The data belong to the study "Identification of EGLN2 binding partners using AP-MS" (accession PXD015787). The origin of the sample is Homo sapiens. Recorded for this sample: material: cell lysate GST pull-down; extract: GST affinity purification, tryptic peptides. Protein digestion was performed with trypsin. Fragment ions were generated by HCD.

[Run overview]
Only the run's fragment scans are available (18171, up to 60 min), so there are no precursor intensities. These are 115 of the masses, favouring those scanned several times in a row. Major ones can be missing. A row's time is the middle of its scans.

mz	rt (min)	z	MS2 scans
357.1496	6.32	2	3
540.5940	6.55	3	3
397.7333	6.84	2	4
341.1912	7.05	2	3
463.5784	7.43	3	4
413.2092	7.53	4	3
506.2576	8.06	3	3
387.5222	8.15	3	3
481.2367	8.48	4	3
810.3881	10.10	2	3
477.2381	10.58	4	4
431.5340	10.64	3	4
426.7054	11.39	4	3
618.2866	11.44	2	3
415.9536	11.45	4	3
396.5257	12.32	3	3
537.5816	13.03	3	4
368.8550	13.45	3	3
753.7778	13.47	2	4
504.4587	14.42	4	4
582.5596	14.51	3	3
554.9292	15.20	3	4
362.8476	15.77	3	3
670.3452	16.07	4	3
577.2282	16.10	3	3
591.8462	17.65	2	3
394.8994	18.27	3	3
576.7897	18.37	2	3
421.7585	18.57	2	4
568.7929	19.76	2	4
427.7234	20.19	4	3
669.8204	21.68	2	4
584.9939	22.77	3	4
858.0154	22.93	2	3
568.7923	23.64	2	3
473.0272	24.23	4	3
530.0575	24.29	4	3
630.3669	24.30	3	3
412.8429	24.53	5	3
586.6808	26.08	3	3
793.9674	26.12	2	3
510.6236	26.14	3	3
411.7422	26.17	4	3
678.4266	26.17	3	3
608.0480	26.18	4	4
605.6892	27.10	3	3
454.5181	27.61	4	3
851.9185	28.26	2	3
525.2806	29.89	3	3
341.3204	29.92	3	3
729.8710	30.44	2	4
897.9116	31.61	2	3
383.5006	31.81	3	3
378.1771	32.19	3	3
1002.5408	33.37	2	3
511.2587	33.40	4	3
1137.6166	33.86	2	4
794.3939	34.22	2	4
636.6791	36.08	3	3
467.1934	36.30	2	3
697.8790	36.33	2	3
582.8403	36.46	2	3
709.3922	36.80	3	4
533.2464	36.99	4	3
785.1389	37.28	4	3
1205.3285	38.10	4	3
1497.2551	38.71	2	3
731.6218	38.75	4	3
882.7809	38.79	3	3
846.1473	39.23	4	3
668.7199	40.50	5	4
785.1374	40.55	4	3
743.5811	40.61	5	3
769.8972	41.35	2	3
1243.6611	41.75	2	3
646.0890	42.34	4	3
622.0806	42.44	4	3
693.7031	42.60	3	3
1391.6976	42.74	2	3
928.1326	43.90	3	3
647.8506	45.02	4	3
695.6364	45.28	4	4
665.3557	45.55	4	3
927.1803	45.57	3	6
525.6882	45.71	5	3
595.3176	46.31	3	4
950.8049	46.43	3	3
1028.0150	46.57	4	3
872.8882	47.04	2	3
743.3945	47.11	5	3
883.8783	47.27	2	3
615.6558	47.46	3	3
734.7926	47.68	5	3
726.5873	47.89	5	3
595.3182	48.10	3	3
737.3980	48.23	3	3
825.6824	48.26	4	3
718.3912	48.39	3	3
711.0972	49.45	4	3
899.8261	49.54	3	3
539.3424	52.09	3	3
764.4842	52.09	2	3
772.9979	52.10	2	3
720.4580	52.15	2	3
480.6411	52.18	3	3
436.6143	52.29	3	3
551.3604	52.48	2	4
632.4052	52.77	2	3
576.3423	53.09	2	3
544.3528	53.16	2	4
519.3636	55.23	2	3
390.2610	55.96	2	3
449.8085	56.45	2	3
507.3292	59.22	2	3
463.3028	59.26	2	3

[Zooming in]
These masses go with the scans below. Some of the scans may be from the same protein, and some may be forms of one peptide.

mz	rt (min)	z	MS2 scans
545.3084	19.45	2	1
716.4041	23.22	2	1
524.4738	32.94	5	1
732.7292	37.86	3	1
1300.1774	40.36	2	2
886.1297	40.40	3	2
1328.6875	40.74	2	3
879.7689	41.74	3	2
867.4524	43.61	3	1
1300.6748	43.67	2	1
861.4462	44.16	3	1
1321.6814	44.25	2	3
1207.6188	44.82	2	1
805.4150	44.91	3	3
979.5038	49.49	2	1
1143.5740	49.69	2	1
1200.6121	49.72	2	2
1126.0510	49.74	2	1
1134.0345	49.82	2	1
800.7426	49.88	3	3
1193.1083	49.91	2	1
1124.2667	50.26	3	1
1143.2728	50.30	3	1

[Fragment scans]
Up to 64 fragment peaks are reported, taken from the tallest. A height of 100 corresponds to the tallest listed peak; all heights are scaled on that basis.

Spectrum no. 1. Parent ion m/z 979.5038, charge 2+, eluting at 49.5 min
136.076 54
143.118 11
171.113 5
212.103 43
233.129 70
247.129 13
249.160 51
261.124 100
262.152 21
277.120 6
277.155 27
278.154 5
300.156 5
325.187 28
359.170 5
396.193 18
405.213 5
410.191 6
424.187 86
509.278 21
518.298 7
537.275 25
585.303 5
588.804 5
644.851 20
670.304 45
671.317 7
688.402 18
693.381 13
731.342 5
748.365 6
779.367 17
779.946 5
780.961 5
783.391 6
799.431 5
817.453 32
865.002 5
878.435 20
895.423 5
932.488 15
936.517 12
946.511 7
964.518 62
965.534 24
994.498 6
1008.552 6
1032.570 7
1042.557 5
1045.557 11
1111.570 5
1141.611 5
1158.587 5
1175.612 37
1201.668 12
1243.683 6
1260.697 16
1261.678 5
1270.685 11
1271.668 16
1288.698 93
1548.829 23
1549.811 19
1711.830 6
Peak identities: 136.076: Imm-Y, 247.129: y2+, 300.156: int ELG, 325.187: int PNL, 359.170: int FPN, 405.213: b3+, 410.191: y3+, 424.187: int PYY, 518.298: b4+, 537.275: int LPYY, 585.303: int PNLPY, 644.851: b11++, 670.304: y5+, 688.402: b6+, 693.381: b12++, 748.365: int PNLPYY, 783.391: y6+, 799.431: b7-H2O+, 817.453: b7+, 936.517: a8+, 946.511: b8-H2O+, 964.518: b8+, 994.498: y8+, 1158.587: b10-NH3+, 1175.612: b10+, 1260.697: a11+, 1270.685: b11-H2O+, 1271.668: b11-NH3+, 1288.698: b11+, 1548.829: b13+
Assignment: KFELGLEFPNLPYYID
Chance of being right: 99%
From: Glutathione S-transferase class-mu 26 kDa isozyme (P08515, Schistosoma japonicum)

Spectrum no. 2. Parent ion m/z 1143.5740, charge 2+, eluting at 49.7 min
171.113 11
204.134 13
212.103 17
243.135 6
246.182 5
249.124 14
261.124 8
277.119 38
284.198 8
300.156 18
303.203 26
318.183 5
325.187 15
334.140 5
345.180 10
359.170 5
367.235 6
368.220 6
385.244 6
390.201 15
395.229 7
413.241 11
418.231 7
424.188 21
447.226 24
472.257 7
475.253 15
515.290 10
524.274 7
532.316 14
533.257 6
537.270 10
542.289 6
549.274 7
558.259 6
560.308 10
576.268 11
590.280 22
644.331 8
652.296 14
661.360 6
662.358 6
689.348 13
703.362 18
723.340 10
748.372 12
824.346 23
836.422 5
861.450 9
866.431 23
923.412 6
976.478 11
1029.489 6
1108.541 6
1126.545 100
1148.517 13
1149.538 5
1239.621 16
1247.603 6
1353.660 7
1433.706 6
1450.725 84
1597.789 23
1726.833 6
Peak identities: 171.113: int LG, 204.134: y1+, 212.103: int PN, 243.135: int EL, 249.124: a2+, 261.124: int PY, 277.119: b2+, 284.198: int LGL, 300.156: int ELG, 303.203: y2+, 325.187: int PNL, 359.170: int FPN, 390.201: b3+, 413.241: int ELGL, 418.231: y3+, 424.188: int PYY, 447.226: b4+, 472.257: int FPNL, 475.253: y4+, 532.316: a5+, 537.270: int LPYY, 560.308: b5+, 590.280: y5+, 652.296: int PYYID, 661.360: a6+, 689.348: b6+, 703.362: y6+, 748.372: int PNLPYY, 836.422: b7+, 866.431: y7+, 1029.489: y8+, 1108.541: y9-H2O+, 1126.545: y9+, 1239.621: y10+, 1353.660: y11+, 1433.706: y12-NH3+, 1450.725: y12+, 1597.789: y13+, 1726.833: y14+
Assignment: FELGLEFPNLPYYIDGDVK(+57.02)
Chance of being right: 70%
From: Glutathione S-transferase class-mu 26 kDa isozyme (P08515, Schistosoma japonicum), if the peptide is right

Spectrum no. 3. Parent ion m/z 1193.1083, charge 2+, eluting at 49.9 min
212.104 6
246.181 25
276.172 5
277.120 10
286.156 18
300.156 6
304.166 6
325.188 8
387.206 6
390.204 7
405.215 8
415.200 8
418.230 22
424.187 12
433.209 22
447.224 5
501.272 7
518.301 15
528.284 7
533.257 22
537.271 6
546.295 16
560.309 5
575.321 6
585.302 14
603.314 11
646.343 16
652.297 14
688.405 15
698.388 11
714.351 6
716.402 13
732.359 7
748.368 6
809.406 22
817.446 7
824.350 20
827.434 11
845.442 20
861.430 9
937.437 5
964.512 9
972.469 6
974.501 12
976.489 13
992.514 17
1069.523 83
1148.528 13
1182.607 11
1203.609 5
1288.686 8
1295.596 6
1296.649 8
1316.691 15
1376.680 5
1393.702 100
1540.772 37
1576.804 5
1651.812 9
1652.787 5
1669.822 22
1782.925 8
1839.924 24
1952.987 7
Peak identities: 212.104: int PN, 246.181: y2+, 276.172: a2+, 277.120: int FE, 286.156: b2-H2O+, 300.156: int ELG, 304.166: b2+, 325.188: int PNL, 390.204: int FEL, 405.215: a3+, 415.200: b3-H2O+, 418.230: y4+, 424.187: int PYY, 433.209: b3+, 447.224: int FELG, 518.301: a4+, 528.284: b4-H2O+, 533.257: y5+, 537.271: int LPYY, 546.295: b4+, 575.321: a5+, 585.302: b5-H2O+, 603.314: b5+, 646.343: y6+, 652.297: int PYYID, 688.405: a6+, 698.388: b6-H2O+, 716.402: b6+, 748.368: int PNLPYY, 809.406: y7+, 817.446: a7+, 827.434: b7-H2O+, 845.442: b7+, 861.430: b14-H2O++, 964.512: a8+, 972.469: y8+, 974.501: b8-H2O+, 992.514: b8+, 1069.523: y9+, 1182.607: y10+, 1203.609: b10+, 1296.649: y11+, 1316.691: b11+, 1376.680: y12-NH3+, 1393.702: y12+, 1540.772: y13+, 1576.804: b13+, 1651.812: y14-H2O+, 1652.787: y14-NH3+, 1669.822: y14+, 1839.924: y16+
Assignment: (+27.99)-KFELGLEFPNLPYYIDGDVK
Chance of being right: 90%
From: Glutathione S-transferase class-mu 26 kDa isozyme (P08515, Schistosoma japonicum)

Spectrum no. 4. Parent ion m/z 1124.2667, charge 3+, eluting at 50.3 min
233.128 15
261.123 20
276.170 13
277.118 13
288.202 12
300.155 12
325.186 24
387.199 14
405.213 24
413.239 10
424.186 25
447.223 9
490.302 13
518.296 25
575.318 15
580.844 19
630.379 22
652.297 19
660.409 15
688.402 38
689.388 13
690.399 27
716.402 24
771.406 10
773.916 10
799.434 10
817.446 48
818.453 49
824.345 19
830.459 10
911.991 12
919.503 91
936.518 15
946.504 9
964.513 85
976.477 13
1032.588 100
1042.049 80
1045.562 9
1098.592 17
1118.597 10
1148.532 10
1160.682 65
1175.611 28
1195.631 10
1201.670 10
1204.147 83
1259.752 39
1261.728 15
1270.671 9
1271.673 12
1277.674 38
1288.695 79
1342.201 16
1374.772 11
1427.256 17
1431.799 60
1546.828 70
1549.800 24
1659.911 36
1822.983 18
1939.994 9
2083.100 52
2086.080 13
Compared with scan 1, the neutral mass is about 1412.79 Da heavier. Shared peaks include scan 1's b3+, b4+, b6+, b7+, b8+, b10+ and b11+. Shifted by that mass: that scan's y2+ to 1659.911 (y15+ here), y3+ to 1822.983 (y16+ here), y5+ to 2083.100 (y18+ here).
Peak identities: 233.128: int PY-CO, 261.123: int PY, 276.170: b2+, 277.118: int FE, 288.202: y2+, 300.155: int ELG, 325.186: int PNL, 387.199: b3-H2O+, 405.213: b3+, 413.239: int ELGL, 424.186: int PYY, 447.223: int FELG, 490.302: a4+, 518.296: b4+, 575.318: b5+, 580.844: y10++, 630.379: y11++, 652.297: int PYYID, 660.409: a6+, 688.402: b6+, 690.399: y6+, 716.402: y13++, 773.916: y14++, 799.434: b7-H2O+, 817.446: b7+, 818.453: y7+, 830.459: y15++, 911.991: y16++, 919.503: y8+, 936.518: a8+, 946.504: b8-H2O+, 964.513: b8+, 1032.588: y9+, 1042.049: y18++, 1098.592: y19++, 1118.597: precursor-NH3+++, 1160.682: y10+, 1175.611: b10+, 1195.631: y21-NH3++, 1204.147: y21++, 1259.752: y11+, 1271.673: b11-NH3+, 1277.674: y22++, 1288.695: b11+, 1342.201: y23++, 1374.772: y12+, 1427.256: y25++, 1431.799: y13+, 1546.828: y14+, 1659.911: y15+, 1822.983: y16+, 1939.994: b16+, 2083.100: y18+
Assignment: KFELGLEFPNLPYYIDGDVKLTQSMAIIR
Chance of being right: 98%
From: Glutathione S-transferase class-mu 26 kDa isozyme (P08515, Schistosoma japonicum)

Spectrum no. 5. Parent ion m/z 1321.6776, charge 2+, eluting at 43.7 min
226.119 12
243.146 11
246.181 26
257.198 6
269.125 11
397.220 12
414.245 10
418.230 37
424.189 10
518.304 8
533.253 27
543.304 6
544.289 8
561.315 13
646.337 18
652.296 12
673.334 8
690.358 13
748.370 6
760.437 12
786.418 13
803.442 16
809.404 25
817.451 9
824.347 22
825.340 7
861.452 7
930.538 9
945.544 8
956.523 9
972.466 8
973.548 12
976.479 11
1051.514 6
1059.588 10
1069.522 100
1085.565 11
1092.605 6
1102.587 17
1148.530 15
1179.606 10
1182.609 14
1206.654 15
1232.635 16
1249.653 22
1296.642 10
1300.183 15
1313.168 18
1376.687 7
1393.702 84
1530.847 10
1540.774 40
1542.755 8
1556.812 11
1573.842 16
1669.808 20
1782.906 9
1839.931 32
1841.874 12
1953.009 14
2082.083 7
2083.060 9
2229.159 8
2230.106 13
Relative to scan 3, the neutral mass is about 257.14 Da heavier. Recurring here: scan 3's y8+, y9+, y10+, y11+, y12+, y13+, y14+ and y16+. Shifted by that mass: scan 3's b2+ to 561.315 (b4+ here), b3+ to 690.358 (b5+ here), b4+ to 803.442 (b6+ here), b6+ to 973.548 (b8+ here), b7+ to 1102.587 (b9+ here).
Peak identities: 226.119: b2-NH3+, 243.146: b2+, 246.181: y2+, 397.220: b3-NH3+, 414.245: b3+, 418.230: y4+, 424.189: int PYY, 533.253: y5+, 543.304: b4-H2O+, 544.289: b4-NH3+, 561.315: b4+, 646.337: y6+, 652.296: int PYYID, 673.334: b5-NH3+, 690.358: b5+, 748.370: int PNLPYY, 786.418: b6-NH3+, 803.442: b6+, 809.404: y7+, 956.523: b8-NH3+, 972.466: y8+, 973.548: b8+, 1051.514: y9-H2O+, 1069.522: y9+, 1085.565: b9-NH3+, 1102.587: b9+, 1182.609: y10+, 1232.635: b10-NH3+, 1249.653: b10+, 1296.642: y11+, 1313.168: precursor-NH3++, 1376.687: y12-NH3+, 1393.702: y12+, 1540.774: y13+, 1556.812: b13-NH3+, 1573.842: b13+, 1669.808: y14+, 1782.906: y15+, 1839.931: y16+, 1953.009: y17+
Assignment: NKK(+43.01)FELGLEFPNLPYYIDGDVK
Chance of being right: 55%
Other contenders: NK(+43.01)KFELGLEFPNLPYYIDGDVK (confidence 30%)
Too few site-determining ions to place the modification firmly.
From: Glutathione S-transferase class-mu 26 kDa isozyme (P08515, Schistosoma japonicum)

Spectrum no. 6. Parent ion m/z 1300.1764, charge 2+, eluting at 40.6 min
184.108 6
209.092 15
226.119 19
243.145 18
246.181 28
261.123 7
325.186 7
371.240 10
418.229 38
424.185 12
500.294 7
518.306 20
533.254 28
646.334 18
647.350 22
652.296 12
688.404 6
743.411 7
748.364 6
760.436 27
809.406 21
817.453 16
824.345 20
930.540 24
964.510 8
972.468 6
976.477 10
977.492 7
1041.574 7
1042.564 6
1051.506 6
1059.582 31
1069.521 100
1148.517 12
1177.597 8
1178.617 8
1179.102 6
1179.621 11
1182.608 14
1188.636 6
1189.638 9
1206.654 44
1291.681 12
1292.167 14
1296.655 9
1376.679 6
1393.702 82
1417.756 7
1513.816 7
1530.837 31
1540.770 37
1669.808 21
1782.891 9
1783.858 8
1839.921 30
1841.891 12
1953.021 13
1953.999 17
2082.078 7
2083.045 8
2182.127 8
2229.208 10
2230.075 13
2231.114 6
Compared with scan 3, the neutral mass is about 214.14 Da heavier. The peaks in common include that scan's y8+, y9+, y10+, y11+, y12+, y13+, y14+ and y16+. Moved by the same mass: that scan's b2+ to 518.306 (b4+ here), b3+ to 647.350 (b5+ here), b4+ to 760.436 (b6+ here), b5+ to 817.453 (b7+ here), b6+ to 930.540 (b8+ here).
Peak identities: 226.119: b2-NH3+, 243.145: b2+, 246.181: y2+, 261.123: int PY, 325.186: int PNL, 371.240: b3+, 418.229: y4+, 424.185: int PYY, 500.294: b4-H2O+, 518.306: b4+, 533.254: y5+, 646.334: y6+, 647.350: b5+, 652.296: int PYYID, 743.411: b6-NH3+, 748.364: int PNLPYY, 760.436: b6+, 809.406: y7+, 817.453: b7+, 930.540: b8+, 972.468: y8+, 1041.574: b9-H2O+, 1042.564: b9-NH3+, 1051.506: y9-H2O+, 1059.582: b9+, 1069.521: y9+, 1177.597: b20++, 1179.102: y20++, 1182.608: y10+, 1188.636: b10-H2O+, 1189.638: b10-NH3+, 1206.654: b10+, 1291.681: precursor-NH3++, 1296.655: y11+, 1376.679: y12-NH3+, 1393.702: y12+, 1417.756: b12+, 1513.816: b13-NH3+, 1530.837: b13+, 1540.770: y13+, 1669.808: y14+, 1782.891: y15+, 1839.921: y16+, 1953.021: y17+, 1953.999: b16+, 2182.127: b18+
Assignment: NKKFELGLEFPNLPYYIDGDVK
Chance of being right: 99%
From: Glutathione S-transferase class-mu 26 kDa isozyme (P08515, Schistosoma japonicum)

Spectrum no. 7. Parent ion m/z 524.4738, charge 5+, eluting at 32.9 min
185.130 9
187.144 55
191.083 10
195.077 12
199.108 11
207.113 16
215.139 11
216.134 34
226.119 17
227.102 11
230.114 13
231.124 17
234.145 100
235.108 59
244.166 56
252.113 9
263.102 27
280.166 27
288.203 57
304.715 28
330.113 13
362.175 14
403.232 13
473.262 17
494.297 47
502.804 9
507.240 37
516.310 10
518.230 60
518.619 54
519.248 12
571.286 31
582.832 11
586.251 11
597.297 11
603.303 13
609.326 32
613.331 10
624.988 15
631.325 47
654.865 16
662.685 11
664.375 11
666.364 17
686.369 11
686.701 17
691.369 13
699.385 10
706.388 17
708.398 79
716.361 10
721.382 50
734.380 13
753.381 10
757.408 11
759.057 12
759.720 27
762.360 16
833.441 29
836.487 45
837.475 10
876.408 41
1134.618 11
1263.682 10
Peak identities: 187.144: a2+, 215.139: b2+, 244.166: y2+, 507.240: y9++, 571.286: y10++, 624.988: y16+++, 631.325: y6+, 662.685: y17+++, 686.369: y18+++, 686.701: y18+++ isotope, 759.057: y20+++, 762.360: y7+, 876.408: y8+
Assignment: LTQSMAIIRYIADKHNMLGGC(+57.02)PK via the M+1 peak
Chance of being right: 98%
From: Glutathione S-transferase class-mu 26 kDa isozyme (P08515, Schistosoma japonicum)

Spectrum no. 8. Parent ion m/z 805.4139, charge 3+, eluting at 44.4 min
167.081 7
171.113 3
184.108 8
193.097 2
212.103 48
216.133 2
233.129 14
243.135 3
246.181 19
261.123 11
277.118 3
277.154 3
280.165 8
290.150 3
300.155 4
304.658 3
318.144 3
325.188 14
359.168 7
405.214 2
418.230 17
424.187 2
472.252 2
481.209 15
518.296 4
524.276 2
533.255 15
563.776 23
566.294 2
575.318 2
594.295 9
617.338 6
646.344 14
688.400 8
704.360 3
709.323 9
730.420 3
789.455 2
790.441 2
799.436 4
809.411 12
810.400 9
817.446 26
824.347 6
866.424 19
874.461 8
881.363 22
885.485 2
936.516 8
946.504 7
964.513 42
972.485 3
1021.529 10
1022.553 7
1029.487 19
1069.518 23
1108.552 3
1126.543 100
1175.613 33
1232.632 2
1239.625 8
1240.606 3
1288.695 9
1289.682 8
Peak identities: nothing assigned
Assignment: none found

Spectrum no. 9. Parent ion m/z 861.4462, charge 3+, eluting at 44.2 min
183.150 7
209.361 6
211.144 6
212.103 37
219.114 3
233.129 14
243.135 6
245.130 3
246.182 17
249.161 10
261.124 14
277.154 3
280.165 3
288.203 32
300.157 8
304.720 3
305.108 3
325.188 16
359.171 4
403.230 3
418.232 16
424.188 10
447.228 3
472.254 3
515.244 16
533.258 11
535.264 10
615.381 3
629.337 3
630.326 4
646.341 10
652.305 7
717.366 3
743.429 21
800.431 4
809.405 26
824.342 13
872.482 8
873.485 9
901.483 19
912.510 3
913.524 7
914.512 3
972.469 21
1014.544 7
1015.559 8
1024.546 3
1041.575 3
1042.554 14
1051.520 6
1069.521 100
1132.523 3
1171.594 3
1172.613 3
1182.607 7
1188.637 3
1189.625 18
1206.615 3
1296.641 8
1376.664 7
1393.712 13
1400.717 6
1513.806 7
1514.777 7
Against scan 6, this peptide measures about 17.02 Da lighter. Shared peaks include scan 6's y5+, y6+, y7+, y8+, y9+, y10+, y11+ and y12+. Shifted by that mass: that scan's b5+ to 630.326, b7+ to 800.431, b8+ to 913.524, b9+ to 1042.554, b10+ to 1189.625.
Peak identities: 183.150: int LP-CO, 211.144: int LP, 212.103: int PN, 233.129: int PY-CO, 243.135: int EL, 245.130: int FP, 246.182: y2+, 249.161: int YI-CO, 261.124: int PY, 277.154: int YI, 300.157: int ELG, 325.188: int PNL, 359.171: int FPN, 418.232: y4+, 424.188: int PYY, 472.254: int FPNL, 515.244: y5-H2O+, 533.258: y5+, 535.264: y9++, 630.326: b5+, 646.341: y6+, 800.431: b7+, 809.405: y7+, 913.524: b8+, 972.469: y8+, 1024.546: b9-H2O+, 1042.554: b9+, 1051.520: y9-H2O+, 1069.521: y9+, 1182.607: y10+, 1189.625: b10+, 1296.641: y11+, 1376.664: y12-NH3+, 1393.712: y12+, 1400.717: b12+, 1513.806: b13+
Assignment: N(-17.03)KKFELGLEFPNLPYYIDGDVK
Chance of being right: 50%
From: Glutathione S-transferase class-mu 26 kDa isozyme (P08515, Schistosoma japonicum), if the peptide is right

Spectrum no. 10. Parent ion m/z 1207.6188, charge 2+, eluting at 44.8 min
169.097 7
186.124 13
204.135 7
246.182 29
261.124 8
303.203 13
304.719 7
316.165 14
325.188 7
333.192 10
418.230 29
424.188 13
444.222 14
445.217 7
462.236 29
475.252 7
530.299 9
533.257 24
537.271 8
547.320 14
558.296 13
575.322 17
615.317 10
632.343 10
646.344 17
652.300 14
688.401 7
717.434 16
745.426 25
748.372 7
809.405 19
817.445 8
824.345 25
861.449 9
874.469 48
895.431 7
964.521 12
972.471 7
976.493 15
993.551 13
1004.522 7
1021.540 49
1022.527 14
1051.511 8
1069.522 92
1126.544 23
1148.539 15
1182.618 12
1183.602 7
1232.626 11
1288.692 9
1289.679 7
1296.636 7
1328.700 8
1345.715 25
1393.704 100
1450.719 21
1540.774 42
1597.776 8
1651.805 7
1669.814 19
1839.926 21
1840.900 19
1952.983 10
Relative to scan 3, the neutral mass is about 29.02 Da heavier. Recurring here: that scan's y8+, y9+, y10+, y11+, y12+, y13+, y14+ and y16+. Shifted by that mass: that scan's b2+ to 333.192, b3+ to 462.236, b4+ to 575.322, b5+ to 632.343, b6+ to 745.426.
Peak identities: 186.124: b1+, 246.182: y2+, 261.124: int PY, 316.165: b2-NH3+, 325.188: int PNL, 333.192: b2+, 418.230: y4+, 424.188: int PYY, 444.222: b3-H2O+, 462.236: b3+, 533.257: y5+, 537.271: int LPYY, 558.296: b4-NH3+, 575.322: b4+, 615.317: b5-NH3+, 632.343: b5+, 646.344: y6+, 652.300: int PYYID, 717.434: a6+, 745.426: b6+, 748.372: int PNLPYY, 809.405: y7+, 874.469: b7+, 972.471: y8+, 1004.522: b8-NH3+, 1021.540: b8+, 1051.511: y9-H2O+, 1069.522: y9+, 1182.618: y10+, 1232.626: b10+, 1296.636: y11+, 1328.700: b11-NH3+, 1345.715: b11+, 1393.704: y12+, 1540.774: y13+, 1651.805: y14-H2O+, 1669.814: y14+, 1839.926: y16+
Assignment: (+57.02)-KFELGLEFPNLPYYIDGDVK
Chance of being right: 90%
From: Glutathione S-transferase class-mu 26 kDa isozyme (P08515, Schistosoma japonicum)

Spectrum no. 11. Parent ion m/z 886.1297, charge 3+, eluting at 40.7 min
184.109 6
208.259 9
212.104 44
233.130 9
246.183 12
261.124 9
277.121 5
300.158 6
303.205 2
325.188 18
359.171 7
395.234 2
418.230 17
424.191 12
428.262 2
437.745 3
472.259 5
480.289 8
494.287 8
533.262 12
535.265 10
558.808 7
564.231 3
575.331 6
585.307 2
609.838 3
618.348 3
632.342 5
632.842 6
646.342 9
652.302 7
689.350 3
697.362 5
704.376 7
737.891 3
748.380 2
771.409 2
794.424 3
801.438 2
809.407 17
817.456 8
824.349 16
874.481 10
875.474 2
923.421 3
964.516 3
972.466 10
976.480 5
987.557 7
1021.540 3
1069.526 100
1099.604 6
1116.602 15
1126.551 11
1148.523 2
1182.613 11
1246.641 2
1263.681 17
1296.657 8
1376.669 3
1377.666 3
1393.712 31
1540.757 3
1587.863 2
Peak identities: 184.109: int PN-CO, 212.104: int PN, 233.130: int PY-CO, 246.183: y2+, 261.124: int PY, 277.121: int FE, 300.158: int ELG, 325.188: int PNL, 359.171: int FPN, 418.230: y4+, 424.191: int PYY, 428.262: b3+, 437.745: b7++, 472.259: int FPNL, 494.287: b8++, 533.262: y5+, 535.265: y9++, 558.808: b9++, 575.331: b4+, 585.307: int PNLPY, 632.342: b10++, 632.842: b10++ isotope, 646.342: y6+, 652.302: int PYYID, 697.362: y12++, 704.376: b5+, 737.891: b12++, 794.424: b13++, 809.407: y7+, 817.456: b6+, 874.481: b7+, 972.466: y8+, 987.557: b8+, 1069.526: y9+, 1116.602: b9+, 1182.613: y10+, 1246.641: b10-NH3+, 1263.681: b10+, 1296.657: y11+, 1376.669: y12-NH3+, 1377.666: y12-NH3+ isotope, 1393.712: y12+, 1540.757: y13+, 1587.863: b13+
Assignment: (+57.02)-NKKFELGLEFPNLPYYIDGDVK
Chance of being right: 35%
Other contenders: NKK(+57.02)FELGLEFPNLPYYIDGDVK (confidence 20%); NK(+57.02)KFELGLEFPNLPYYIDGDVK (confidence 20%)
Too few site-determining ions to place the modification firmly.
From: Glutathione S-transferase class-mu 26 kDa isozyme (P08515, Schistosoma japonicum), if the peptide is right

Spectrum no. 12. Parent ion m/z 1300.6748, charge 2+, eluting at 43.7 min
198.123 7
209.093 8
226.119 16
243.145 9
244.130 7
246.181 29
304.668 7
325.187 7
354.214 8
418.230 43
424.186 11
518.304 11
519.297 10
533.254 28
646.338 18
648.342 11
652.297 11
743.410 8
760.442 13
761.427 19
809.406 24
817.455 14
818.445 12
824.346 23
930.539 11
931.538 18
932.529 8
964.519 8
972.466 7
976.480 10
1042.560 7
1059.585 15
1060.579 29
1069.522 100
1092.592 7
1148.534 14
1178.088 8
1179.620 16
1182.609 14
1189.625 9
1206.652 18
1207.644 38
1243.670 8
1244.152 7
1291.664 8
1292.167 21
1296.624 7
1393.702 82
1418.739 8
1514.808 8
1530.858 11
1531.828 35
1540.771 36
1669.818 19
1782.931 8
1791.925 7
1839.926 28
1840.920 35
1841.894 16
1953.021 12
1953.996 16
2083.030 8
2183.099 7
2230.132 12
Against scan 6, this peptide measures about 1.00 Da heavier. Shared peaks include scan 6's y8+, y9+, y10+, y12+, y13+, y14+, y16+ and y17+. Shifted by that mass: that scan's b4+ to 519.297, b5+ to 648.342, b6+ to 761.427, b7+ to 818.445, b8+ to 931.538.
Peak identities: 226.119: b2-H2O+, 244.130: b2+, 246.181: y2+, 325.187: int PNL, 354.214: b3-H2O+, 418.230: y4+, 424.186: int PYY, 519.297: b4+, 533.254: y5+, 646.338: y6+, 648.342: b5+, 652.297: int PYYID, 743.410: b6-H2O+, 761.427: b6+, 809.406: y7+, 818.445: b7+, 931.538: b8+, 972.466: y8+, 1042.560: b9-H2O+, 1060.579: b9+, 1069.522: y9+, 1178.088: b20++, 1182.609: y10+, 1189.625: b10-H2O+, 1207.644: b10+, 1291.664: precursor-H2O++, 1292.167: precursor-NH3++, 1296.624: y11+, 1393.702: y12+, 1418.739: b12+, 1514.808: b13-NH3+, 1531.828: b13+, 1540.771: y13+, 1669.818: y14+, 1791.925: b15+, 1839.926: y16+, 1840.920: y16+ isotope, 1953.021: y17+, 2183.099: b18+
Assignment: N(+0.98)KKFELGLEFPNLPYYIDGDVK
Chance of being right: 65%
From: Glutathione S-transferase class-mu 26 kDa isozyme (P08515, Schistosoma japonicum), if the peptide is right

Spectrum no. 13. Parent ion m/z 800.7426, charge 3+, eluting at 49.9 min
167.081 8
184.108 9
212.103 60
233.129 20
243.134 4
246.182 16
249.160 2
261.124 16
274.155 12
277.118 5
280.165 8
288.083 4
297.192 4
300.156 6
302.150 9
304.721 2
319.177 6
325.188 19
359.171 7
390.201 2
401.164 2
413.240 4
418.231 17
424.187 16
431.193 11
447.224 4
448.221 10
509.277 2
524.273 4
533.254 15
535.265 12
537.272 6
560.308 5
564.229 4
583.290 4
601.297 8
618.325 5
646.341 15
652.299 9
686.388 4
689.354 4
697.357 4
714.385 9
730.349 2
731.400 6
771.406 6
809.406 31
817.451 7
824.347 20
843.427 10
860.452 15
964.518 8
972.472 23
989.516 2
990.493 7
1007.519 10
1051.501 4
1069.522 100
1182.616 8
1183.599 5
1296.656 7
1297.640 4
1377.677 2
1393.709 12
Against scan 10, the neutral mass is about 14.02 Da lighter. The peaks in common include scan 10's y5+, y6+, y7+, y8+, y9+, y10+, y11+ and y12+. Moved by the same mass: scan 10's b2+ to 319.177, b3+ to 448.221, b5+ to 618.325, b7+ to 860.452, b8+ to 1007.519.
Peak identities: 184.108: int PN-CO, 212.103: int PN, 233.129: int PY-CO, 243.134: int EL, 246.182: y2+, 261.124: int PY, 277.118: int FE, 288.083: int DGD, 300.156: int ELG, 302.150: b2-NH3+, 319.177: b2+, 325.188: int PNL, 359.171: int FPN, 390.201: int FEL, 401.164: int IDGD, 413.240: int ELGL, 418.231: y4+, 424.187: int PYY, 431.193: b3-NH3+, 447.224: int FELG, 448.221: b3+, 533.254: y5+, 535.265: y9++, 537.272: int LPYY, 583.290: y10-NH3++, 601.297: b5-NH3+, 618.325: b5+, 646.341: y6+, 652.299: int PYYID, 697.357: y12++, 714.385: b6-NH3+, 809.406: y7+, 843.427: b7-NH3+, 860.452: b7+, 972.472: y8+, 989.516: b8-H2O+, 990.493: b8-NH3+, 1007.519: b8+, 1051.501: y9-H2O+, 1069.522: y9+, 1182.616: y10+, 1296.656: y11+, 1393.709: y12+
Assignment: (+43.01)-KFELGLEFPNLPYYIDGDVK
Chance of being right: 90%
From: Glutathione S-transferase class-mu 26 kDa isozyme (P08515, Schistosoma japonicum)

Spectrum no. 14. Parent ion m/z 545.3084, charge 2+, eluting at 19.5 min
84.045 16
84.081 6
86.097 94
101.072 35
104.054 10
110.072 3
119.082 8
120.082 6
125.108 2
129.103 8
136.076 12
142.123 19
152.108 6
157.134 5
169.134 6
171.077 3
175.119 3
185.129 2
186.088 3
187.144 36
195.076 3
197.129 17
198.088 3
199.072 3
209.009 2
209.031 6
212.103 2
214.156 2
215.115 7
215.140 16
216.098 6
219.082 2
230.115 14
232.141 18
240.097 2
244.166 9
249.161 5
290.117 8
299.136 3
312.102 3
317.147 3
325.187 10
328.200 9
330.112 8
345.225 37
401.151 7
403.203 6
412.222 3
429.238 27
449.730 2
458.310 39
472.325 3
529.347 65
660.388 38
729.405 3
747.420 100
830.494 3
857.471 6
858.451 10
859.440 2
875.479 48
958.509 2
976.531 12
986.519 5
Peak identities: nothing assigned
Assignment: not identified

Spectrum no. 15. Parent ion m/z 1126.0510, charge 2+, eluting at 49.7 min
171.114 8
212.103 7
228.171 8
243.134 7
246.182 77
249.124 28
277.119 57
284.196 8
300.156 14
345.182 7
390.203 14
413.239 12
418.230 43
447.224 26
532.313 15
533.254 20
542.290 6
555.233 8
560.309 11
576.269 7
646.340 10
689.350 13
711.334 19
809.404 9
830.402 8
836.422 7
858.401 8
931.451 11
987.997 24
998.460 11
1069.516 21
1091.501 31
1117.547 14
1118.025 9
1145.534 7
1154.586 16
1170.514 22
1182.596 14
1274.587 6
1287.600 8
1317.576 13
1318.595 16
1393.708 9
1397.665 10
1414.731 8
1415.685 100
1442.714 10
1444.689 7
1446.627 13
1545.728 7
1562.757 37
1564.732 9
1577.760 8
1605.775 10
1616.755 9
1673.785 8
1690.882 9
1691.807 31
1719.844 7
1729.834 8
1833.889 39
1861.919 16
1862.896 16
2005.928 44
Relative to scan 10, this peptide measures about 163.14 Da lighter. Recurring here: that scan's y2+, y4+, y5+, y6+, y7+ and y12+. Moved by the same mass: scan 10's b7+ to 711.334 (b6+ here), b8+ to 858.401 (b7+ here), b11+ to 1182.596 (b10+ here).
Peak identities: 171.114: int LG, 212.103: int PN, 228.171: y2-H2O+, 243.134: int EL, 246.182: y2+, 249.124: a2+, 277.119: b2+, 284.196: int LGL, 300.156: int ELG, 390.203: b3+, 413.239: int ELGL, 418.230: y4+, 447.224: b4+, 532.313: a5+, 533.254: y5+, 542.290: b5-H2O+, 560.309: b5+, 646.340: y6+, 711.334: b6+, 809.404: y7+, 830.402: a7+, 858.401: b7+, 931.451: y16++, 987.997: y17++, 1069.516: b9+, 1117.547: precursor-NH3++, 1154.586: a10+, 1182.596: b10+, 1393.708: y12+, 1442.714: b12+, 1577.760: a13+, 1605.775: b13+, 1673.785: y14-H2O+, 1691.807: y14+, 1833.889: b15+, 1861.919: y16+, 2005.928: b17+
Assignment: FELGLEFPNLPYYIDGDVK, carrying a sodium ion in place of a proton (+21.982 Da) at an undetermined site
Chance of being right: 90%
From: Glutathione S-transferase class-mu 26 kDa isozyme (P08515, Schistosoma japonicum)

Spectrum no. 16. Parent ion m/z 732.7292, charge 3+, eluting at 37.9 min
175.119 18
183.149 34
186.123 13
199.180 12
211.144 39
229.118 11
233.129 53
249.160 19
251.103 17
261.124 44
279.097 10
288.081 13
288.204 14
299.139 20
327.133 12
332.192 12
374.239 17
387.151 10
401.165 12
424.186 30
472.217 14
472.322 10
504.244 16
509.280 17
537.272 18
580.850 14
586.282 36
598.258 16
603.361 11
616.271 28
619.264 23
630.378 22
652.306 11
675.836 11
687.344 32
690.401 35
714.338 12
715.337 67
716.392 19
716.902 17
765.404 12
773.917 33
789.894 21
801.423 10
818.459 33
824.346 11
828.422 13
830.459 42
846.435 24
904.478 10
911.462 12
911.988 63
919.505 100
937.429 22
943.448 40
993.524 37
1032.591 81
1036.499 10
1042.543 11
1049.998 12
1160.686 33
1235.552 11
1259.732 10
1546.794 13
Against scan 4, this peptide measures about 1174.61 Da lighter. Shared peaks include that scan's y8+, y9+, y10+, y10++, y11++, y14++, y15++ and y16++.
Peak identities: 175.119: y1+, 183.149: a2+, 211.144: b2+, 229.118: int ID, 233.129: int PY-CO, 261.124: int PY, 288.081: int DGD, 288.204: y2+, 299.139: int YY-CO, 327.133: int YY, 387.151: int DGDV, 401.165: int IDGD, 424.186: int PYY, 472.322: y4+, 509.280: a4+, 537.272: b4+, 580.850: y10++, 603.361: y5+, 630.378: y11++, 690.401: y6+, 765.404: y14-NH3++, 773.917: y14++, 801.423: y7-NH3+, 818.459: y7+, 830.459: y15++, 911.988: y16++, 919.505: y8+, 937.429: b8+, 993.524: y17++, 1032.591: y9+, 1036.499: b9+, 1160.686: y10+
Assignment: LPYYIDGDVKLTQSMAIIR
Chance of being right: 99%
From: Glutathione S-transferase class-mu 26 kDa isozyme (P08515, Schistosoma japonicum)

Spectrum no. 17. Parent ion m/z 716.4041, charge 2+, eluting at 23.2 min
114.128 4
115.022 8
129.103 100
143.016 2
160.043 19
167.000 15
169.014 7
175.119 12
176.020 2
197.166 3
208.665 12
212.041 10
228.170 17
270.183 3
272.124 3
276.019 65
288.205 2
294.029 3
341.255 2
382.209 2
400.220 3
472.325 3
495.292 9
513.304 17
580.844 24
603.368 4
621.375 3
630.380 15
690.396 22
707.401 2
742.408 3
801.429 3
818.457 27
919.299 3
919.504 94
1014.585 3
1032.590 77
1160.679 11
Against scan 16, this peptide measures about 764.37 Da lighter. Shared peaks include scan 16's y5+, y6+, y7+, y8+, y9+, y10+, y10++ and y11++. Moved by the same mass: scan 16's b9+ to 272.124 (b3+ here).
Peak identities: 175.119: y1+, 228.170: int VK, 272.124: b3+, 288.205: y2+, 341.255: int VKL, 382.209: b4-H2O+, 400.220: b4+, 472.325: y4+, 495.292: b5-H2O+, 513.304: b5+, 580.844: y10++, 603.368: y5+, 621.375: y11-H2O++, 630.380: y11++, 690.396: y6+, 707.401: precursor-H2O++, 742.408: b7+, 801.429: y7-NH3+, 818.457: y7+, 919.504: y8+, 1014.585: y9-H2O+, 1032.590: y9+, 1160.679: y10+
Assignment: GDVKLTQSMAIIR
Chance of being right: 99%
From: Glutathione S-transferase class-mu 26 kDa isozyme (P08515, Schistosoma japonicum)

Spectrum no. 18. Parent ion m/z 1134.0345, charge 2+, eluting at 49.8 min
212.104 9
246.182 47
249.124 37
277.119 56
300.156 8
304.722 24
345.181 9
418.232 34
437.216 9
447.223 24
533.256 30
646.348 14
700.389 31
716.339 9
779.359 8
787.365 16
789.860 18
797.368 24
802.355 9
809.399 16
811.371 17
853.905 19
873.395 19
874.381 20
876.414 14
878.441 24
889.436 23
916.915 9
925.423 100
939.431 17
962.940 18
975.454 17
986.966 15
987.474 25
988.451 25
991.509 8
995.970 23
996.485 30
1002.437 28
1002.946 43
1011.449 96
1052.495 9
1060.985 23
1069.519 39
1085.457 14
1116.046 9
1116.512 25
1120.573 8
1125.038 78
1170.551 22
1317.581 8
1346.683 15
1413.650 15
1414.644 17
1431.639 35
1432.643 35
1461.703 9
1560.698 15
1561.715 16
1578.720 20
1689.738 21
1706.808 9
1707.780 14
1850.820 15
Peak identities: nothing assigned
Assignment: not identified

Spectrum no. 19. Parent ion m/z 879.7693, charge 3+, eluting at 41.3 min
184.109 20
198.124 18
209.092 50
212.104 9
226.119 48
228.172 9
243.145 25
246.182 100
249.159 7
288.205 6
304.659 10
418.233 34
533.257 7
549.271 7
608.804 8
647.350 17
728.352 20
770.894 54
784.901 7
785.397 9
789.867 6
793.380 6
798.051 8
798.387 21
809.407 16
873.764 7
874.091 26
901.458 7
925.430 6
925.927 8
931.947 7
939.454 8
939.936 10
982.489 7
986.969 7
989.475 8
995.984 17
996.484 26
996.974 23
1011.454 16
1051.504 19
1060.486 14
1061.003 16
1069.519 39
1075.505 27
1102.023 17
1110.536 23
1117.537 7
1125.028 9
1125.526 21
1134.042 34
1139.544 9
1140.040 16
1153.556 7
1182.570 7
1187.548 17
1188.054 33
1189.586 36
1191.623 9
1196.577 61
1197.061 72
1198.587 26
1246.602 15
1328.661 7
Relative to scan 6, this peptide measures about 37.95 Da heavier. Shared peaks include that scan's b2+, b5+, y2+, y4+, y5+, y7+ and y9+. Moved by the same mass, divided by the ion's charge: scan 6's b20++ to 1196.577.
Peak identities: 184.109: int PN-CO, 212.104: int PN, 226.119: b2-NH3+, 228.172: y2-H2O+, 243.145: b2+, 246.182: y2+, 418.233: y4+, 533.257: y5+, 549.271: b9++, 647.350: b5+, 728.352: b12++, 770.894: y13++, 784.901: b13++, 785.397: b13++ isotope, 809.407: y7+, 873.764: precursor-H2O+++, 874.091: precursor-NH3+++, 939.454: y16++, 986.969: y17-H2O++, 995.984: y17++, 996.484: b16++, 1051.504: y9-H2O+, 1060.486: y18++, 1069.519: y9+, 1102.023: b18-NH3++, 1110.536: b18++, 1125.028: y19-H2O++, 1125.526: y19-NH3++, 1134.042: y19++, 1187.548: b20-H2O++, 1188.054: b20-NH3++, 1189.586: y20-NH3++, 1196.577: b20++
Assignment: NKKFELGLEFPNLPYYIDGDVK plus a calcium ion in place of two protons (+37.947 Da), site not determined
Chance of being right: 90%
From: Glutathione S-transferase class-mu 26 kDa isozyme (P08515, Schistosoma japonicum)

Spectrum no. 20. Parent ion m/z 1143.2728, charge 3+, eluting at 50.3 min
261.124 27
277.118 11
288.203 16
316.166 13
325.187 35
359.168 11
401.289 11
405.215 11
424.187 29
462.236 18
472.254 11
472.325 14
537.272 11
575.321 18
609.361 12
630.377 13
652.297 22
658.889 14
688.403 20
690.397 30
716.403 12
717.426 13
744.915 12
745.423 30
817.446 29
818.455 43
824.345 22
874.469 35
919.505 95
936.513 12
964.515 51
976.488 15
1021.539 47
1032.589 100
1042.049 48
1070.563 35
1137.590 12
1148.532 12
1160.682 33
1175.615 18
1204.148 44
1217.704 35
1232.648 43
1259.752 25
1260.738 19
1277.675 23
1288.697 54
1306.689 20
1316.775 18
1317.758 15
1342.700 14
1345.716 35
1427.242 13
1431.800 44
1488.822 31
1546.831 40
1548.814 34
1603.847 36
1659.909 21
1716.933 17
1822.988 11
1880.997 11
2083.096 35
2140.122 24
Against scan 4, the neutral mass is about 57.02 Da heavier. Shared peaks include scan 4's y14+, y15+, y16+, y18+, y18++, y21++, y22++ and y25++. Moved by the same mass: that scan's b3+ to 462.236, b4+ to 575.321, b6+ to 745.423, b7+ to 874.469, b8+ to 1021.539.
Peak identities: 261.124: int PY, 277.118: int FE, 288.203: y2+, 316.166: b2-NH3+, 325.187: int PNL, 401.289: y3+, 424.187: int PYY, 462.236: b3+, 472.254: int FPNL, 472.325: y4+, 537.272: int LPYY, 575.321: b4+, 630.377: y11++, 652.297: int PYYID, 690.397: y6+, 716.403: y13++, 717.426: a6+, 745.423: b6+, 818.455: y7+, 874.469: b7+, 919.505: y8+, 1021.539: b8+, 1032.589: y9+, 1042.049: y18++, 1137.590: precursor-NH3+++, 1160.682: y10+, 1204.148: y21++, 1259.752: y11+, 1277.675: y22++, 1345.716: b11+, 1427.242: y25++, 1431.800: y13+, 1546.831: y14+, 1659.909: y15+, 1822.988: y16+, 2083.096: y18+
Assignment: (+57.02)-KFELGLEFPNLPYYIDGDVKLTQSMAIIR
Chance of being right: 60%
Other contenders: K(+57.02)FELGLEFPNLPYYIDGDVKLTQSMAIIR (confidence 20%)
Too few site-determining ions to place the modification firmly.
From: Glutathione S-transferase class-mu 26 kDa isozyme (P08515, Schistosoma japonicum), if the peptide is right

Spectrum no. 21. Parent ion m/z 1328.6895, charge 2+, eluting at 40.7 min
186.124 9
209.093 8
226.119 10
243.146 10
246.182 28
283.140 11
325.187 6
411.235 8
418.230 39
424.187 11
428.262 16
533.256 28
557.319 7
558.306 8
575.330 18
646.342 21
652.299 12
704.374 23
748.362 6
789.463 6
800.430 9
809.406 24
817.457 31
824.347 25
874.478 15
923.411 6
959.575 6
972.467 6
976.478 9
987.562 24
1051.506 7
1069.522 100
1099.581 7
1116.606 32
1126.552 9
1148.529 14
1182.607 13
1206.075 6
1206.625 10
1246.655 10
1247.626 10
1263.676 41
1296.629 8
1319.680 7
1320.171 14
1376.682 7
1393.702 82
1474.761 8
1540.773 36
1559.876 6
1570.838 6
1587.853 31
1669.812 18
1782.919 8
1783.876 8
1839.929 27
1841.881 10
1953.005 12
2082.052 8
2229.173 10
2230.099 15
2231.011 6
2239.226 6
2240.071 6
Peak identities: 226.119: b2-NH3+, 243.146: b2+, 246.182: y2+, 325.187: int PNL, 411.235: b3-NH3+, 418.230: y4+, 424.187: int PYY, 428.262: b3+, 533.256: y5+, 557.319: b4-H2O+, 558.306: b4-NH3+, 575.330: b4+, 646.342: y6+, 652.299: int PYYID, 704.374: b5+, 789.463: a6+, 800.430: b6-NH3+, 809.406: y7+, 817.457: b6+, 874.478: b7+, 959.575: a8+, 972.467: y8+, 987.562: b8+, 1051.506: y9-H2O+, 1069.522: y9+, 1099.581: b9-NH3+, 1116.606: b9+, 1182.607: y10+, 1246.655: b10-NH3+, 1263.676: b10+, 1319.680: precursor-H2O++, 1320.171: precursor-NH3++, 1376.682: y12-NH3+, 1393.702: y12+, 1474.761: b12+, 1540.773: y13+, 1570.838: b13-NH3+, 1587.853: b13+, 1669.812: y14+, 1839.929: y16+, 1953.005: y17+, 2082.052: y18+
Assignment: NKK(+57.02)FELGLEFPNLPYYIDGDVK
Chance of being right: 50%
Other contenders: (+57.02)-NKKFELGLEFPNLPYYIDGDVK (confidence 20%)
Too few site-determining ions to place the modification firmly.
From: Glutathione S-transferase class-mu 26 kDa isozyme (P08515, Schistosoma japonicum), if the peptide is right

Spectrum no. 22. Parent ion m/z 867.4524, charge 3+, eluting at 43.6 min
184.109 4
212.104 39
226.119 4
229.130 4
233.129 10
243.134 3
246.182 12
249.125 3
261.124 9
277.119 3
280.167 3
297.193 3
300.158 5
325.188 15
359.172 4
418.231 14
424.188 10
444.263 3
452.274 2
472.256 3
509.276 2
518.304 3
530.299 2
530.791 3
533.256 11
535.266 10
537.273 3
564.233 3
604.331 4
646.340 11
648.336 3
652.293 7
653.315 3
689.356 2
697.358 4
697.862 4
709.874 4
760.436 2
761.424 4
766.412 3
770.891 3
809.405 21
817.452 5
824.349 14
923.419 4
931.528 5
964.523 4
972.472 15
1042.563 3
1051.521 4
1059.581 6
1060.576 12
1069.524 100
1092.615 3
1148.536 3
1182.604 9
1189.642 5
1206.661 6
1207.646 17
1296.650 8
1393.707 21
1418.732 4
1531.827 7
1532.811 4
Relative to scan 6, this peptide measures about 1.00 Da heavier. The peaks in common include scan 6's y5+, y6+, y7+, y8+, y9+, y10+, y11+ and y12+. Shifted by that mass: that scan's b5+ to 648.336, b6+ to 761.424, b8+ to 931.528, b9+ to 1060.576, b10+ to 1207.646.
Peak identities: 184.109: int PN-CO, 212.104: int PN, 226.119: b2-H2O+, 233.129: int PY-CO, 243.134: int EL, 246.182: y2+, 249.125: int FE-CO, 261.124: int PY, 277.119: int FE, 300.158: int ELG, 325.188: int PNL, 359.172: int FPN, 418.231: y4+, 424.188: int PYY, 472.256: int FPNL, 530.791: b9++, 533.256: y5+, 535.266: y9++, 537.273: int LPYY, 604.331: b10++, 646.340: y6+, 648.336: b5+, 697.358: y12++, 697.862: y12++ isotope, 709.874: b12++, 761.424: b6+, 766.412: b13++, 770.891: y13++, 809.405: y7+, 931.528: b8+, 972.472: y8+, 1042.563: b9-H2O+, 1051.521: y9-H2O+, 1060.576: b9+, 1069.524: y9+, 1182.604: y10+, 1189.642: b10-H2O+, 1207.646: b10+, 1296.650: y11+, 1393.707: y12+, 1418.732: b12+, 1531.827: b13+
Assignment: N(+0.98)KKFELGLEFPNLPYYIDGDVK
Chance of being right: 90%
From: Glutathione S-transferase class-mu 26 kDa isozyme (P08515, Schistosoma japonicum)

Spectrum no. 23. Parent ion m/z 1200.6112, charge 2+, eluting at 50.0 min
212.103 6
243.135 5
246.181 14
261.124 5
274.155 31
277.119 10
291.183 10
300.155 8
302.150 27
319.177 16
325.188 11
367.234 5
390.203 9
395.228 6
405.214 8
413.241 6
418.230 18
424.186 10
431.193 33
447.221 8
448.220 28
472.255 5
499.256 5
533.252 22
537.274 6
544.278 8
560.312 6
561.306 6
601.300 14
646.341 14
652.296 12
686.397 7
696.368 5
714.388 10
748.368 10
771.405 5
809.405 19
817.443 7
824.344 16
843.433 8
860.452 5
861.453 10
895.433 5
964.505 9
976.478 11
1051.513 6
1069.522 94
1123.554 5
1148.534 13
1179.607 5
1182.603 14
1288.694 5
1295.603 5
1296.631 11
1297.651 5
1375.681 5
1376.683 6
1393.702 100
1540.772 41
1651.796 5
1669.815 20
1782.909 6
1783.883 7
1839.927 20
The same neutral mass as scan 13, at another charge and at about the same time. A modification may sit on another residue here, which would move the fragments between the two sites. Recurring here: that scan's y2+, y4+, y5+, y6+, y7+, y9+, y10+ and y12+.
Peak identities: 212.103: int PN, 243.135: int EL, 246.181: y2+, 261.124: int PY, 277.119: int FE, 291.183: a2+, 300.155: int ELG, 302.150: b2-NH3+, 319.177: b2+, 325.188: int PNL, 390.203: int FEL, 413.241: int ELGL, 418.230: y4+, 424.186: int PYY, 431.193: b3-NH3+, 447.221: int FELG, 448.220: b3+, 472.255: int FPNL, 533.252: y5+, 537.274: int LPYY, 544.278: b4-NH3+, 561.306: b4+, 601.300: b5-NH3+, 646.341: y6+, 652.296: int PYYID, 714.388: b6-NH3+, 748.368: int PNLPYY, 809.405: y7+, 843.433: b7-NH3+, 860.452: b7+, 1051.513: y9-H2O+, 1069.522: y9+, 1182.603: y10+, 1375.681: y12-H2O+, 1376.683: y12-NH3+, 1393.702: y12+, 1540.772: y13+, 1651.796: y14-H2O+, 1669.815: y14+, 1782.909: y15+, 1839.927: y16+
Assignment: K(+43.01)FELGLEFPNLPYYIDGDVK
Chance of being right: 60%
Other contenders: (+43.01)-KFELGLEFPNLPYYIDGDVK (confidence 30%)
Too few site-determining ions to place the modification firmly.
From: Glutathione S-transferase class-mu 26 kDa isozyme (P08515, Schistosoma japonicum)

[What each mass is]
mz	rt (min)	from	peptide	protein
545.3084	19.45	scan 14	no label	-
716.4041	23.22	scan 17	GDVKLTQSMAIIR	Glutathione S-transferase class-mu 26 kDa isozyme (P08515)
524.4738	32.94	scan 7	LTQSMAIIRYIADKHNMLGGC(+57.02)PK via the M+1 peak	Glutathione S-transferase class-mu 26 kDa isozyme (P08515)
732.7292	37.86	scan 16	LPYYIDGDVKLTQSMAIIR	Glutathione S-transferase class-mu 26 kDa isozyme (P08515)
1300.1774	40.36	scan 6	NKKFELGLEFPNLPYYIDGDVK	Glutathione S-transferase class-mu 26 kDa isozyme (P08515)
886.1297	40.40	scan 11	(+57.02)-NKKFELGLEFPNLPYYIDGDVK (only a guess)	Glutathione S-transferase class-mu 26 kDa isozyme (P08515), if the peptide is right
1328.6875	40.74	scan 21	NKK(+57.02)FELGLEFPNLPYYIDGDVK (only a guess)	Glutathione S-transferase class-mu 26 kDa isozyme (P08515), if the peptide is right
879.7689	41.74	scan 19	NKKFELGLEFPNLPYYIDGDVK + a calcium ion in place of two protons (+37.947 Da) (site open)	Glutathione S-transferase class-mu 26 kDa isozyme (P08515)
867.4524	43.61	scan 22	N(+0.98)KKFELGLEFPNLPYYIDGDVK	Glutathione S-transferase class-mu 26 kDa isozyme (P08515)
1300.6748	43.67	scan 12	N(+0.98)KKFELGLEFPNLPYYIDGDVK (uncertain)	Glutathione S-transferase class-mu 26 kDa isozyme (P08515), if the peptide is right
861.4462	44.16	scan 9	N(-17.03)KKFELGLEFPNLPYYIDGDVK (uncertain)	Glutathione S-transferase class-mu 26 kDa isozyme (P08515), if the peptide is right
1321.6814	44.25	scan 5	NKK(+43.01)FELGLEFPNLPYYIDGDVK (site uncertain)	Glutathione S-transferase class-mu 26 kDa isozyme (P08515)
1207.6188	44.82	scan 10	(+57.02)-KFELGLEFPNLPYYIDGDVK	Glutathione S-transferase class-mu 26 kDa isozyme (P08515)
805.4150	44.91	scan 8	no label	-
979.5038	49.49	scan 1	KFELGLEFPNLPYYID	Glutathione S-transferase class-mu 26 kDa isozyme (P08515)
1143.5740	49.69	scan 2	FELGLEFPNLPYYIDGDVK(+57.02) (uncertain)	Glutathione S-transferase class-mu 26 kDa isozyme (P08515), if the peptide is right
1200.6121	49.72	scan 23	K(+43.01)FELGLEFPNLPYYIDGDVK (site uncertain)	Glutathione S-transferase class-mu 26 kDa isozyme (P08515)
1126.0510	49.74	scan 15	FELGLEFPNLPYYIDGDVK, carrying a sodium ion in place of a proton (+21.982 Da) at an undetermined site	Glutathione S-transferase class-mu 26 kDa isozyme (P08515)
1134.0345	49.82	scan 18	no label	-
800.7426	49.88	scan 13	(+43.01)-KFELGLEFPNLPYYIDGDVK	Glutathione S-transferase class-mu 26 kDa isozyme (P08515)
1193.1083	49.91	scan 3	(+27.99)-KFELGLEFPNLPYYIDGDVK	Glutathione S-transferase class-mu 26 kDa isozyme (P08515)
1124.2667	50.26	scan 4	KFELGLEFPNLPYYIDGDVKLTQSMAIIR	Glutathione S-transferase class-mu 26 kDa isozyme (P08515)
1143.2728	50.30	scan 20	(+57.02)-KFELGLEFPNLPYYIDGDVKLTQSMAIIR (uncertain)	Glutathione S-transferase class-mu 26 kDa isozyme (P08515), if the peptide is right

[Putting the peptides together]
- Scans 1, 3, 4, 5, 6, 7, 10, 13, 15, 16, 17, 19, 22 and 23: 8 peptides of Glutathione S-transferase class-mu 26 kDa isozyme (P08515, Schistosoma japonicum). These scans cover residues 43-87 of its 218 residues. Scans 2, 9, 11, 12, 20 and 21 may belong here too.